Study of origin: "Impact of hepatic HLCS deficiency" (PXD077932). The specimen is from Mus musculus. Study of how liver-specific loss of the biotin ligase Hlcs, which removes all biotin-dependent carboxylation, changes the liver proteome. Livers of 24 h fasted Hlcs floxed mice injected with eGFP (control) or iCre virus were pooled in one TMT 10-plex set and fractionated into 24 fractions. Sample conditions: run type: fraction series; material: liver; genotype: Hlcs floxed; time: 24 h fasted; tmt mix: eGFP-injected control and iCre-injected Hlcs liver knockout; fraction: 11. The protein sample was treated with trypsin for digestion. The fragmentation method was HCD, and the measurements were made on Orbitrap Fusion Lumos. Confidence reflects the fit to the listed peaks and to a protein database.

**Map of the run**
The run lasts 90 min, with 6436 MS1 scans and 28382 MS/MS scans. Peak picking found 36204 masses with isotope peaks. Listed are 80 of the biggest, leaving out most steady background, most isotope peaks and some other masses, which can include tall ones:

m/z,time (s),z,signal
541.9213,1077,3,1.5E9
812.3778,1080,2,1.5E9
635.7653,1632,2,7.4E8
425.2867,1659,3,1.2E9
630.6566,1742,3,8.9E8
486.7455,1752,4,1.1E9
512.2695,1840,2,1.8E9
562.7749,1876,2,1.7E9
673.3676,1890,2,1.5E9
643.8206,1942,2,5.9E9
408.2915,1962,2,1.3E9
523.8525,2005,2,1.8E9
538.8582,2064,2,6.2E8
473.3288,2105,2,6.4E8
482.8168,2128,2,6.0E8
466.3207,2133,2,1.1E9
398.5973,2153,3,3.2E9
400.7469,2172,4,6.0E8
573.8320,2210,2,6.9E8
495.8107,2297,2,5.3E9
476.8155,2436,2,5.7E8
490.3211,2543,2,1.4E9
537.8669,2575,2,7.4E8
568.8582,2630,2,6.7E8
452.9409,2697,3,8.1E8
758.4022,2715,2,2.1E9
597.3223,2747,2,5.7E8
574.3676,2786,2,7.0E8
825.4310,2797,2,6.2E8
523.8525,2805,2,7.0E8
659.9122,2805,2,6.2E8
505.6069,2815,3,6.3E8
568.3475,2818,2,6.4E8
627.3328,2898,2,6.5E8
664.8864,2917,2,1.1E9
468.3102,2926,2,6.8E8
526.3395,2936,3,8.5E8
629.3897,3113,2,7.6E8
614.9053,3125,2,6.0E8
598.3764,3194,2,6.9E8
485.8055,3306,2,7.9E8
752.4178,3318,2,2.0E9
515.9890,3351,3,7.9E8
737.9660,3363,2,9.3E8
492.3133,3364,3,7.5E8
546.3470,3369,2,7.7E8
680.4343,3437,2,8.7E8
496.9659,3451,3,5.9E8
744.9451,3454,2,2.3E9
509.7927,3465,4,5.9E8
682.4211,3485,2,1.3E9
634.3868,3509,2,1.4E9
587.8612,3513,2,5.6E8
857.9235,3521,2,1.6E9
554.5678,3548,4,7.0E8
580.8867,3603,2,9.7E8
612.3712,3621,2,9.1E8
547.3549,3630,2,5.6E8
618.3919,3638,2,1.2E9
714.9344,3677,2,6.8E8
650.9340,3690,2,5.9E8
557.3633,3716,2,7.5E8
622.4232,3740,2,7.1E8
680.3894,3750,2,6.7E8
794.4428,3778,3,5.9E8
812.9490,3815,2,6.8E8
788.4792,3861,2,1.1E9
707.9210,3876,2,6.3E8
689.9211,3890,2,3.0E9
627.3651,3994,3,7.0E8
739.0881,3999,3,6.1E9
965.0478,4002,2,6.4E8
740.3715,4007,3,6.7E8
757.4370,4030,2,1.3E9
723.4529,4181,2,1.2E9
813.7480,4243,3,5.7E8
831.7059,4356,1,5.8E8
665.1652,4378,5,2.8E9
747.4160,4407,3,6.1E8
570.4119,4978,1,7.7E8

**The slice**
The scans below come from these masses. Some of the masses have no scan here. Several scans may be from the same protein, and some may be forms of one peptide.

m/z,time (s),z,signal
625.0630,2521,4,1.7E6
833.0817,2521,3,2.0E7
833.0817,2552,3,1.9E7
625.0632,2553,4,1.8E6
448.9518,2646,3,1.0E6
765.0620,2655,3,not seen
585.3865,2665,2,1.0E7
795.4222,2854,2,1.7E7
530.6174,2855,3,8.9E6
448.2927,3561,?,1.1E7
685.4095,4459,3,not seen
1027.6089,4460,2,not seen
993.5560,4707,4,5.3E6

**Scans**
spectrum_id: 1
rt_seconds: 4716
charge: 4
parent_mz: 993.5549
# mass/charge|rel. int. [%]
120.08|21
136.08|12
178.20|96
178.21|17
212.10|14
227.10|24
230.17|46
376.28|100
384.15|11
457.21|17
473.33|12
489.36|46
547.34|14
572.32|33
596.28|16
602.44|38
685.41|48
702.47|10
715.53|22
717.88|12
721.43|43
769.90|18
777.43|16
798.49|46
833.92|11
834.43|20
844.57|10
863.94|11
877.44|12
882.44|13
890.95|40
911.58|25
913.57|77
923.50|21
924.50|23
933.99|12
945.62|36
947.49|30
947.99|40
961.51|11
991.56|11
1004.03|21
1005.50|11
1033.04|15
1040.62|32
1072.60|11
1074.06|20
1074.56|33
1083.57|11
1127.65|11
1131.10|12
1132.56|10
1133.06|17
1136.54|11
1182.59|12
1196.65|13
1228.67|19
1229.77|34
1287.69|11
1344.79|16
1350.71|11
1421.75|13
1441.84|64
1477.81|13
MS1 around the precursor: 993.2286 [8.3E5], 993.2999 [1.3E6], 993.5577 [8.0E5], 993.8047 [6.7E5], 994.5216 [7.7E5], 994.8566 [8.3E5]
Suggested sequence: [TMT6plex]-DVQIILESC[Carbamidomethyl]HNQNLLGTILHPN[Deamidated]GNITELLLK[TMT6plex] via the M+2 peak - fairly high, 90%
From: Staphylococcal nuclease domain-containing protein 1 (Snd1, Q78PY7)
Labelled peaks: 376.28 (y1) | 489.36 (y2) | 602.44 (y3) | 715.53 (y4) | 844.57 (y5) | 945.62 (y6) | 1229.77 (y9) | 1344.79 (y10) | 1441.84 (y11) | 721.43 (y11^2) | 572.32 (b3) | 685.41 (b4) | 798.49 (b5) | 911.58 (b6) | 1040.62 (b7) | 1127.65 (b8) | 1287.69 (b9) | 769.90 (b11^2) | 833.92 (b12^2) | 890.95 (b13^2) | 947.49 (b14^2) | 1004.03 (b15^2) | 882.44 (b13-NH3^2) | 1074.06 (b17-H2O^2) | 1131.10 (b18-NH3^2) | 384.15 (internal PN[Deamidated]GN) | 230.17 (intact tag) | 834.43 (b12^2 isotope) | 947.99 (b14^2 isotope) | 1074.56 (b17-H2O^2 isotope)

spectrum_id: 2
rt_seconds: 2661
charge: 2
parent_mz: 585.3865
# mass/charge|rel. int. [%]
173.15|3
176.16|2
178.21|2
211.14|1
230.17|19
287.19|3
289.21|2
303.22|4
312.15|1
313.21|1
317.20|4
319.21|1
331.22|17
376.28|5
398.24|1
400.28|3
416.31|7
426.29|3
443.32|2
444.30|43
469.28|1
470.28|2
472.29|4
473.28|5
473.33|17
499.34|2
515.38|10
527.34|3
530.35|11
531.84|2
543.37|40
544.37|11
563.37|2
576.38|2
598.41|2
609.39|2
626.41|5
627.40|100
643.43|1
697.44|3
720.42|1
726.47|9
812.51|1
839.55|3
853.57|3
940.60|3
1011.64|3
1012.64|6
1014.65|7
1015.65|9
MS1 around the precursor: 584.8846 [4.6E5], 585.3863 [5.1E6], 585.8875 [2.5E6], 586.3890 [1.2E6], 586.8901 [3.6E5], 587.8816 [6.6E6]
Suggested sequence: [TMT6plex]-TLVPGPK[TMT6plex] - high, 99%
From: Peptidyl-prolyl cis-trans isomerase FKBP8 (Fkbp8, O35465)
Labelled peaks: 376.28 (y1) | 473.33 (y2) | 530.35 (y3) | 627.40 (y4) | 726.47 (y5) | 839.55 (y6) | 331.22 (b1) | 444.30 (b2) | 543.37 (b3) | 697.44 (b5) | 609.39 (y4-H2O) | 426.29 (b2-H2O) | 303.22 (a1) | 416.31 (a2) | 515.38 (a3) | 576.38 (precursor-H2O^2) | 230.17 (intact tag)

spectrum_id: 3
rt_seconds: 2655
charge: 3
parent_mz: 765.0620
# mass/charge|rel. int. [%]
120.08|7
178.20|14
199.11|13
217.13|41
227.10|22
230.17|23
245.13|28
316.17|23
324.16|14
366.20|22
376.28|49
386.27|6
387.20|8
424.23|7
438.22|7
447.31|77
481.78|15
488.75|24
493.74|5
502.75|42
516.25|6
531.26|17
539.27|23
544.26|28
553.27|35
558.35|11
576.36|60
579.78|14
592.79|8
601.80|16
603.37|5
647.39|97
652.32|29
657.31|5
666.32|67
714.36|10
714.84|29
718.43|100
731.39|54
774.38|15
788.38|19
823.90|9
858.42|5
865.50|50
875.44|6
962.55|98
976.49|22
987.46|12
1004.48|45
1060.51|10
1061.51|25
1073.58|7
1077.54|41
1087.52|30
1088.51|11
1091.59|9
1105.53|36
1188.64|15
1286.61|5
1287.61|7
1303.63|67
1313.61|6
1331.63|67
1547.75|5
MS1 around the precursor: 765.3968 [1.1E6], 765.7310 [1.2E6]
Suggested sequence: [TMT6plex]-RETDGSETPEPFAAEAK[TMT6plex] - high, 99%
From: Staphylococcal nuclease domain-containing protein 1 (Snd1, Q78PY7)
Labelled peaks: 376.28 (y1) | 447.31 (y2) | 576.36 (y3) | 647.39 (y4) | 718.43 (y5) | 865.50 (y6) | 962.55 (y7) | 481.78 (y7^2) | 1091.59 (y8) | 1188.64 (y9) | 386.27 (b1) | 731.39 (b4) | 366.20 (b4^2) | 875.44 (b6) | 438.22 (b6^2) | 1004.48 (b7) | 502.75 (b7^2) | 1105.53 (b8) | 553.27 (b8^2) | 601.80 (b9^2) | 1331.63 (b10) | 666.32 (b10^2) | 714.84 (b11^2) | 788.38 (b12^2) | 823.90 (b13^2) | 558.35 (y3-H2O) | 1073.58 (y8-H2O) | 714.36 (b4-NH3) | 858.42 (b6-NH3) | 987.46 (b7-NH3) | 493.74 (b7-H2O^2) | 1087.52 (b8-H2O) | 1088.51 (b8-NH3) | 544.26 (b8-H2O^2) | 592.79 (b9-H2O^2) | 1313.61 (b10-H2O) | 657.31 (b10-H2O^2) | 976.49 (a7) | 1077.54 (a8) | 1303.63 (a10) | 199.11 (internal TP) | 217.13 (internal PF-CO) | 227.10 (internal PE) | 245.13 (internal PF) | 316.17 (internal PFA) | 324.16 (internal PEP) | 387.20 (internal PFAA) | 516.25 (internal PFAAE) | 120.08 (Imm-F) | 230.17 (intact tag)

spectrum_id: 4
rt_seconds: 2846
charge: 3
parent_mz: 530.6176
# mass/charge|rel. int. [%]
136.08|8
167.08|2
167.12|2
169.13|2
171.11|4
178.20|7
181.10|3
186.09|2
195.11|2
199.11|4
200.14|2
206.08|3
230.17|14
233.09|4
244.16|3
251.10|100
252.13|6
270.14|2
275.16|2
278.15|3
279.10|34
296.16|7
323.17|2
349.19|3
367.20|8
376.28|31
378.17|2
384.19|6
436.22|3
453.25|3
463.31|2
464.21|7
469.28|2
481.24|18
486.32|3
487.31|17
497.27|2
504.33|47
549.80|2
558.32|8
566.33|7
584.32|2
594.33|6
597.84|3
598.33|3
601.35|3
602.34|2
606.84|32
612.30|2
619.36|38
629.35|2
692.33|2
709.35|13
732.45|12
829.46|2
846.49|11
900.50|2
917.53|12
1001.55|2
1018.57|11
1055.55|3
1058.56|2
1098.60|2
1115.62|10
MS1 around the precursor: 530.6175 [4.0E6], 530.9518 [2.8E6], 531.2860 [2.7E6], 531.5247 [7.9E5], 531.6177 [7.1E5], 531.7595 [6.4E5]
Suggested sequence: DYVPPTANLDQK[TMT6plex] - high, 99%
From: Staphylococcal nuclease domain-containing protein 1 (Snd1, Q78PY7)
Labelled peaks: 376.28 (y1) | 504.33 (y2) | 619.36 (y3) | 732.45 (y4) | 846.49 (y5) | 917.53 (y6) | 1018.57 (y7) | 1115.62 (y8) | 558.32 (y8^2) | 606.84 (y9^2) | 279.10 (b2) | 378.17 (b3) | 486.32 (y2-H2O) | 487.31 (y2-NH3) | 244.16 (y2-NH3^2) | 601.35 (y3-H2O) | 602.34 (y3-NH3) | 829.46 (y5-NH3) | 900.50 (y6-NH3) | 1001.55 (y7-NH3) | 1098.60 (y8-NH3) | 549.80 (y8-NH3^2) | 597.84 (y9-H2O^2) | 598.33 (y9-NH3^2) | 251.10 (a2) | 167.12 (internal PP-CO) | 171.11 (internal PT-CO) | 181.10 (internal PT-H2O) | 186.09 (internal AN) | 195.11 (internal PP) | 199.11 (internal PT) | 252.13 (internal PTA-H2O) | 270.14 (internal PTA) | 278.15 (internal PPT-H2O) | 296.16 (internal PPT) | 367.20 (internal PPTA) | 384.19 (internal PTAN) | 481.24 (internal PPTAN) | 497.27 (internal PTANL) | 594.33 (internal PPTANL) | 612.30 (internal PTANLD) | 136.08 (Imm-Y) | 230.17 (intact tag)

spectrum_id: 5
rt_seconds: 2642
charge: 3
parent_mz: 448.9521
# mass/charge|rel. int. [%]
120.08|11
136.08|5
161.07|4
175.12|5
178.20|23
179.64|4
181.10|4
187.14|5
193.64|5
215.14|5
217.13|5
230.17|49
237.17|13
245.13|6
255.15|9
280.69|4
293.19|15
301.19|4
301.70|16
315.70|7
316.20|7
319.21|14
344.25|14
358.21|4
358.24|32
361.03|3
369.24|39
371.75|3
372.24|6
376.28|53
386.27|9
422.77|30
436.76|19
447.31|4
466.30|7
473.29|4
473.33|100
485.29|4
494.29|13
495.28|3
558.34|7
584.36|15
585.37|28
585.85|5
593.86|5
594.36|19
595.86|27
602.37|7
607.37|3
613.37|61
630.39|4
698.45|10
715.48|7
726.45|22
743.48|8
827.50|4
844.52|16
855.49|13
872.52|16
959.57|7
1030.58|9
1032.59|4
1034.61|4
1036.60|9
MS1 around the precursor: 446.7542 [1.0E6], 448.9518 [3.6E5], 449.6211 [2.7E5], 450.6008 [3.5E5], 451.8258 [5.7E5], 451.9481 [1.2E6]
Suggested sequence: [TMT6plex]-RPFLEPK[TMT6plex] - high, 99%
From: General transcription factor II-I (Gtf2i, Q9ESZ8)
Labelled peaks: 376.28 (y1) | 473.33 (y2) | 237.17 (y2^2) | 602.37 (y3) | 959.57 (y6) | 386.27 (b1) | 193.64 (b1^2) | 630.39 (b3) | 315.70 (b3^2) | 743.48 (b4) | 372.24 (b4^2) | 872.52 (b5) | 436.76 (b5^2) | 485.29 (b6^2) | 584.36 (y3-H2O) | 466.30 (b2-NH3) | 613.37 (b3-NH3) | 726.45 (b4-NH3) | 855.49 (b5-NH3) | 715.48 (a4) | 844.52 (a5) | 217.13 (internal PF-CO) | 245.13 (internal PF) | 358.21 (internal PFL) | 120.08 (Imm-F) | 230.17 (intact tag)

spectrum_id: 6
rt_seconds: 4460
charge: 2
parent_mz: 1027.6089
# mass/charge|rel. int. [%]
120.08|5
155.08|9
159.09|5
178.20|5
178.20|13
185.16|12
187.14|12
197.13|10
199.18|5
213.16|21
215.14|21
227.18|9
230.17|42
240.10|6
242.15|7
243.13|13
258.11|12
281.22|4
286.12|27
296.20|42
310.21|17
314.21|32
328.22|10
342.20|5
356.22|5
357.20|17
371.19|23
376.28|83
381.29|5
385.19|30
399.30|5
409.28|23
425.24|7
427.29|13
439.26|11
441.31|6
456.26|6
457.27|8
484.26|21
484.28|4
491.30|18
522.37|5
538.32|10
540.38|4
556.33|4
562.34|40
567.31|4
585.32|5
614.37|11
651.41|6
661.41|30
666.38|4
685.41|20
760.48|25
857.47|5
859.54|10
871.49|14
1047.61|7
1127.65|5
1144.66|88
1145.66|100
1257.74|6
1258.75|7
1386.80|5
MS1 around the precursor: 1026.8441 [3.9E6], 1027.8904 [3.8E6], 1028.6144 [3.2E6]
Suggested sequence: VLTILEQIPGMVVVADK[TMT6plex] - high, 99%
From: Putative phospholipase B-like 2 (Plbd2, Q3TCN2)
Labelled peaks: 376.28 (y1) | 491.30 (y2) | 562.34 (y3) | 661.41 (y4) | 760.48 (y5) | 859.54 (y6) | 1047.61 (y8) | 1144.66 (y9) | 1257.74 (y10) | 213.16 (b2) | 314.21 (b3) | 427.29 (b4) | 540.38 (b5) | 296.20 (b3-H2O) | 409.28 (b4-H2O) | 522.37 (b5-H2O) | 651.41 (b6-H2O) | 185.16 (a2) | 399.30 (a4) | 155.08 (internal PG) | 187.14 (internal LT-CO) | 197.13 (internal LT-H2O) | 199.18 (internal IL-CO) | 215.14 (internal LT) | 227.18 (internal IL) | 240.10 (internal EQ-H2O) | 242.15 (internal QI) | 243.13 (internal LE) | 258.11 (internal EQ) | 286.12 (internal PGM) | 310.21 (internal LTI-H2O) | 328.22 (internal LTI) | 356.22 (internal ILE) | 371.19 (internal LEQ) | 385.19 (internal PGMV) | 441.31 (internal LTIL) | 457.27 (internal TILE) | 484.26 (internal PGMVV) | 484.28 (internal ILEQ) | 230.17 (intact tag) | 1145.66 (y9 isotope) | 1258.75 (y10 isotope)

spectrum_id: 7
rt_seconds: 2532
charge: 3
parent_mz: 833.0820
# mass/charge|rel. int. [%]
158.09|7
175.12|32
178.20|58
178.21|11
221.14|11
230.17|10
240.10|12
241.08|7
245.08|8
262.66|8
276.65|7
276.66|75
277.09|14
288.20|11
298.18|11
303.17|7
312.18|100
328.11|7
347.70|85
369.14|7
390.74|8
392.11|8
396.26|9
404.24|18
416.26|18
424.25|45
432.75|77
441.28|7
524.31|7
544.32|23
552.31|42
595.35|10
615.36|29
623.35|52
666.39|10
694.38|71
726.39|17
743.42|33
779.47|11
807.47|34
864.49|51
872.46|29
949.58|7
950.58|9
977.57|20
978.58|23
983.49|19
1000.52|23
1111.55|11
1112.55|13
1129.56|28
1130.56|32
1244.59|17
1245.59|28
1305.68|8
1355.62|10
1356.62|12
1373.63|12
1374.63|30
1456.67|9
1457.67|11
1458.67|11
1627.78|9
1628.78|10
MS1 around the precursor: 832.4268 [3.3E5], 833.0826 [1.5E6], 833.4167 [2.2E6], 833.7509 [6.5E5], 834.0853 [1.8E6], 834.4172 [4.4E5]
Suggested sequence: [TMT6plex]-GHQAALGLM[Oxidation]EDEQEQAQQLR - high, 99%
From: Secernin-2 (Scrn2, Q8VCA8)
Labelled peaks: 175.12 (y1) | 288.20 (y2) | 416.26 (y3) | 544.32 (y4) | 615.36 (y5) | 743.42 (y6) | 872.46 (y7) | 1000.52 (y8) | 1129.56 (y9) | 1244.59 (y10) | 1373.63 (y11) | 424.25 (b2) | 552.31 (b3) | 276.66 (b3^2) | 623.35 (b4) | 312.18 (b4^2) | 694.38 (b5) | 347.70 (b5^2) | 807.47 (b6) | 404.24 (b6^2) | 864.49 (b7) | 432.75 (b7^2) | 977.57 (b8) | 158.09 (y1-NH3) | 726.39 (y6-NH3) | 983.49 (y8-NH3) | 1111.55 (y9-H2O) | 1355.62 (y11-H2O) | 1456.67 (y12-CH4SO) | 303.17 (b4-H2O^2) | 396.26 (a2) | 524.31 (a3) | 595.35 (a4) | 666.39 (a5) | 779.47 (a6) | 949.58 (a8) | 245.08 (internal ED) | 277.09 (internal M[Oxidation]E) | 392.11 (internal M[Oxidation]ED) | 230.17 (intact tag) | 978.58 (b8 isotope) | 1112.55 (y9-H2O isotope) | 1130.56 (y9 isotope) | 1356.62 (y11-H2O isotope) | 1457.67 (y12-CH4SO isotope) | 1458.67 (y12-CH4SO 2nd isotope)

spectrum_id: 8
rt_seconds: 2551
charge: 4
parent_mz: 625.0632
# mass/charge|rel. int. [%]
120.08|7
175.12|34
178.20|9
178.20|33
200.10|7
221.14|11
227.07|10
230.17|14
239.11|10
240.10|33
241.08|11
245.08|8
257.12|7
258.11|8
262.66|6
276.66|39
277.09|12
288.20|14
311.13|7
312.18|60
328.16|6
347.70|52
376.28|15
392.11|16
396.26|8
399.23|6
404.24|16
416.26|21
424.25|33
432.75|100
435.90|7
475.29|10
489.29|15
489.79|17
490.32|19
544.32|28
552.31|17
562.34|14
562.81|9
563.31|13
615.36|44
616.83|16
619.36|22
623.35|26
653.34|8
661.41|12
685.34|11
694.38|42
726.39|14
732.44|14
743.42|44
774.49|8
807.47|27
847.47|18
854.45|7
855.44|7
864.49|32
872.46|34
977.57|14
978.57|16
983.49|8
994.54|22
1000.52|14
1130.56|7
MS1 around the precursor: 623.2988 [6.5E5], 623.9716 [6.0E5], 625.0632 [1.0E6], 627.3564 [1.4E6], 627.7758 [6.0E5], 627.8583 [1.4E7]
Same neutral mass as scan 7, in a different charge state and at about the same time. Recurring here: scan 7's y1, y2, y3, y4, y5, y6, y7 and y8.
Suggested sequence: [TMT6plex]-GHQAALGLM[Oxidation]EDEQEQAQQLR - high, 99%
From: Secernin-2 (Scrn2, Q8VCA8)
Labelled peaks: 175.12 (y1) | 288.20 (y2) | 416.26 (y3) | 544.32 (y4) | 615.36 (y5) | 743.42 (y6) | 872.46 (y7) | 1000.52 (y8) | 424.25 (b2) | 552.31 (b3) | 276.66 (b3^2) | 623.35 (b4) | 312.18 (b4^2) | 694.38 (b5) | 347.70 (b5^2) | 807.47 (b6) | 404.24 (b6^2) | 864.49 (b7) | 432.75 (b7^2) | 977.57 (b8) | 489.29 (b8^2) | 562.81 (b9^2) | 399.23 (y3-NH3) | 726.39 (y6-NH3) | 854.45 (y7-H2O) | 855.44 (y7-NH3) | 983.49 (y8-NH3) | 396.26 (a2) | 200.10 (internal QA) | 227.07 (internal ED-H2O) | 240.10 (internal EQ-H2O) | 245.08 (internal ED) | 257.12 (internal QQ) | 258.11 (internal EQ) | 277.09 (internal M[Oxidation]E) | 328.16 (internal QAQ) | 392.11 (internal M[Oxidation]ED) | 230.17 (intact tag) | 489.79 (b8^2 isotope) | 563.31 (b9^2 isotope) | 978.57 (b8 isotope)

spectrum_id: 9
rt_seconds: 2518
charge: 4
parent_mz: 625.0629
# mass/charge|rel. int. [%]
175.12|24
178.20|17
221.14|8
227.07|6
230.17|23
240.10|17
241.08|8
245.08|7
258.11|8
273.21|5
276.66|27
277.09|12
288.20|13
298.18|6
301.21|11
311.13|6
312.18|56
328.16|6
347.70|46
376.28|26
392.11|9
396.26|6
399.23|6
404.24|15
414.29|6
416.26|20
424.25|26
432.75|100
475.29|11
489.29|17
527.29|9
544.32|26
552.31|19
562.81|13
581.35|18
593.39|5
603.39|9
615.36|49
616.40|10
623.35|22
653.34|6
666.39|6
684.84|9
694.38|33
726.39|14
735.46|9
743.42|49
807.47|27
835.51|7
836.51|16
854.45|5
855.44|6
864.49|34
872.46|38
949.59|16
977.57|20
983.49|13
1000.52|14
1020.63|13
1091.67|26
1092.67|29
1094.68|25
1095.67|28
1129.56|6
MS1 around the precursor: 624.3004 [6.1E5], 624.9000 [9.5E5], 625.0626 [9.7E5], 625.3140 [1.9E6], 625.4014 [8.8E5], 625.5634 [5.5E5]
The same precursor as scan 8. Recurring here: that scan's y1, y2, y3, y4, y5, y6, y7 and y8.
Suggested sequence: [TMT6plex]-GHQAALGLM[Oxidation]EDEQEQAQQLR - high, 99%
From: Secernin-2 (Scrn2, Q8VCA8)
Labelled peaks: 175.12 (y1) | 288.20 (y2) | 416.26 (y3) | 544.32 (y4) | 615.36 (y5) | 743.42 (y6) | 872.46 (y7) | 1000.52 (y8) | 1129.56 (y9) | 424.25 (b2) | 552.31 (b3) | 276.66 (b3^2) | 623.35 (b4) | 312.18 (b4^2) | 694.38 (b5) | 347.70 (b5^2) | 807.47 (b6) | 404.24 (b6^2) | 864.49 (b7) | 432.75 (b7^2) | 977.57 (b8) | 489.29 (b8^2) | 562.81 (b9^2) | 684.84 (b11^2) | 399.23 (y3-NH3) | 527.29 (y4-NH3) | 726.39 (y6-NH3) | 854.45 (y7-H2O) | 855.44 (y7-NH3) | 983.49 (y8-NH3) | 396.26 (a2) | 666.39 (a5) | 227.07 (internal ED-H2O) | 240.10 (internal EQ-H2O) | 245.08 (internal ED) | 258.11 (internal EQ) | 277.09 (internal M[Oxidation]E) | 328.16 (internal QAQ) | 392.11 (internal M[Oxidation]ED) | 230.17 (intact tag)

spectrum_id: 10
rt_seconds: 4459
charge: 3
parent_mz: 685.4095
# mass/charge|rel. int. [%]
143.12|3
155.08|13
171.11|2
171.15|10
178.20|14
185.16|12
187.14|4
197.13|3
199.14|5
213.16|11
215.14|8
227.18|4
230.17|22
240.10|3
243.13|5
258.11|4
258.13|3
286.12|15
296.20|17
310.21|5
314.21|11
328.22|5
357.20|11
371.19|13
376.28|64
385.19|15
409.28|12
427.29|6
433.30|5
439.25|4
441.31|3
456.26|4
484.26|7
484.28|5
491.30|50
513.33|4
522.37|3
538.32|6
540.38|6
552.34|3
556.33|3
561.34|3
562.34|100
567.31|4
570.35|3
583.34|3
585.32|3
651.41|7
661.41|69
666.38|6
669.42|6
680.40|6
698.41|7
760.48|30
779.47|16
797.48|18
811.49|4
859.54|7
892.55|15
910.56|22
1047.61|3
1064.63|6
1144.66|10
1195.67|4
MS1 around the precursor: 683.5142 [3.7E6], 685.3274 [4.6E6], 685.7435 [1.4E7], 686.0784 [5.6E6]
The same neutral mass as scan 6, in a different charge state and at about the same time. Recurring here: scan 6's y1, y2, y3, y4, y5, y6, y8 and y9.
Suggested sequence: VLTILEQIPGMVVVADK[TMT6plex] - high, 99%
From: Putative phospholipase B-like 2 (Plbd2, Q3TCN2)
Labelled peaks: 376.28 (y1) | 491.30 (y2) | 562.34 (y3) | 661.41 (y4) | 760.48 (y5) | 859.54 (y6) | 1047.61 (y8) | 1144.66 (y9) | 213.16 (b2) | 314.21 (b3) | 427.29 (b4) | 540.38 (b5) | 669.42 (b6) | 797.48 (b7) | 910.56 (b8) | 1064.63 (b10) | 1195.67 (b11) | 296.20 (b3-H2O) | 409.28 (b4-H2O) | 522.37 (b5-H2O) | 651.41 (b6-H2O) | 779.47 (b7-H2O) | 892.55 (b8-H2O) | 185.16 (a2) | 143.12 (internal VA-CO) | 155.08 (internal PG) | 171.11 (internal VA) | 171.15 (internal VV-CO) | 187.14 (internal LT-CO) | 197.13 (internal LT-H2O) | 199.14 (internal VV) | 215.14 (internal LT) | 227.18 (internal IL) | 240.10 (internal EQ-H2O) | 243.13 (internal LE) | 258.11 (internal EQ) | 286.12 (internal PGM) | 310.21 (internal LTI-H2O) | 328.22 (internal LTI) | 371.19 (internal LEQ) | 385.19 (internal PGMV) | 441.31 (internal LTIL) | 484.26 (internal PGMVV) | 484.28 (internal ILEQ) | 230.17 (intact tag)

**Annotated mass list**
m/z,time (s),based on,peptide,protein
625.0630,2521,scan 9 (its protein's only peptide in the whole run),[TMT6plex]-GHQAALGLM[Oxidation]EDEQEQAQQLR,Scrn2 (rests on one peptide)
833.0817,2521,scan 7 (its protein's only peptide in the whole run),[TMT6plex]-GHQAALGLM[Oxidation]EDEQEQAQQLR,Scrn2 (rests on one peptide)
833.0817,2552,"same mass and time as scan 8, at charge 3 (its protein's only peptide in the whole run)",[TMT6plex]-GHQAALGLM[Oxidation]EDEQEQAQQLR,Scrn2 (rests on one peptide)
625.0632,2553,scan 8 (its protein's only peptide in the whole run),[TMT6plex]-GHQAALGLM[Oxidation]EDEQEQAQQLR,Scrn2 (rests on one peptide)
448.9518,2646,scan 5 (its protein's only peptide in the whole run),[TMT6plex]-RPFLEPK[TMT6plex],Gtf2i (rests on one peptide)
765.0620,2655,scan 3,[TMT6plex]-RETDGSETPEPFAAEAK[TMT6plex],Snd1
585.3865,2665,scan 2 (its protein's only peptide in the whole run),[TMT6plex]-TLVPGPK[TMT6plex],Fkbp8 (rests on one peptide)
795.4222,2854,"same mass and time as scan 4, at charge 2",DYVPPTANLDQK[TMT6plex],Snd1
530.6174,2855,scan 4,DYVPPTANLDQK[TMT6plex],Snd1
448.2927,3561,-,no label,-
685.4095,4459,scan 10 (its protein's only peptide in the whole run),VLTILEQIPGMVVVADK[TMT6plex],Plbd2 (rests on one peptide)
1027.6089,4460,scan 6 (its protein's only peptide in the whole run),VLTILEQIPGMVVVADK[TMT6plex],Plbd2 (rests on one peptide)
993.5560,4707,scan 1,[TMT6plex]-DVQIILESC[Carbamidomethyl]HNQNLLGTILHPN[Deamidated]GNITELLLK[TMT6plex] via the M+2 peak,Snd1

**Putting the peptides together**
- Scans 1, 3 and 4: 3 peptides of Staphylococcal nuclease domain-containing protein 1 (Snd1, Q78PY7). These scans cover residues 233-249, 260-290 and 328-339 of its 910 residues.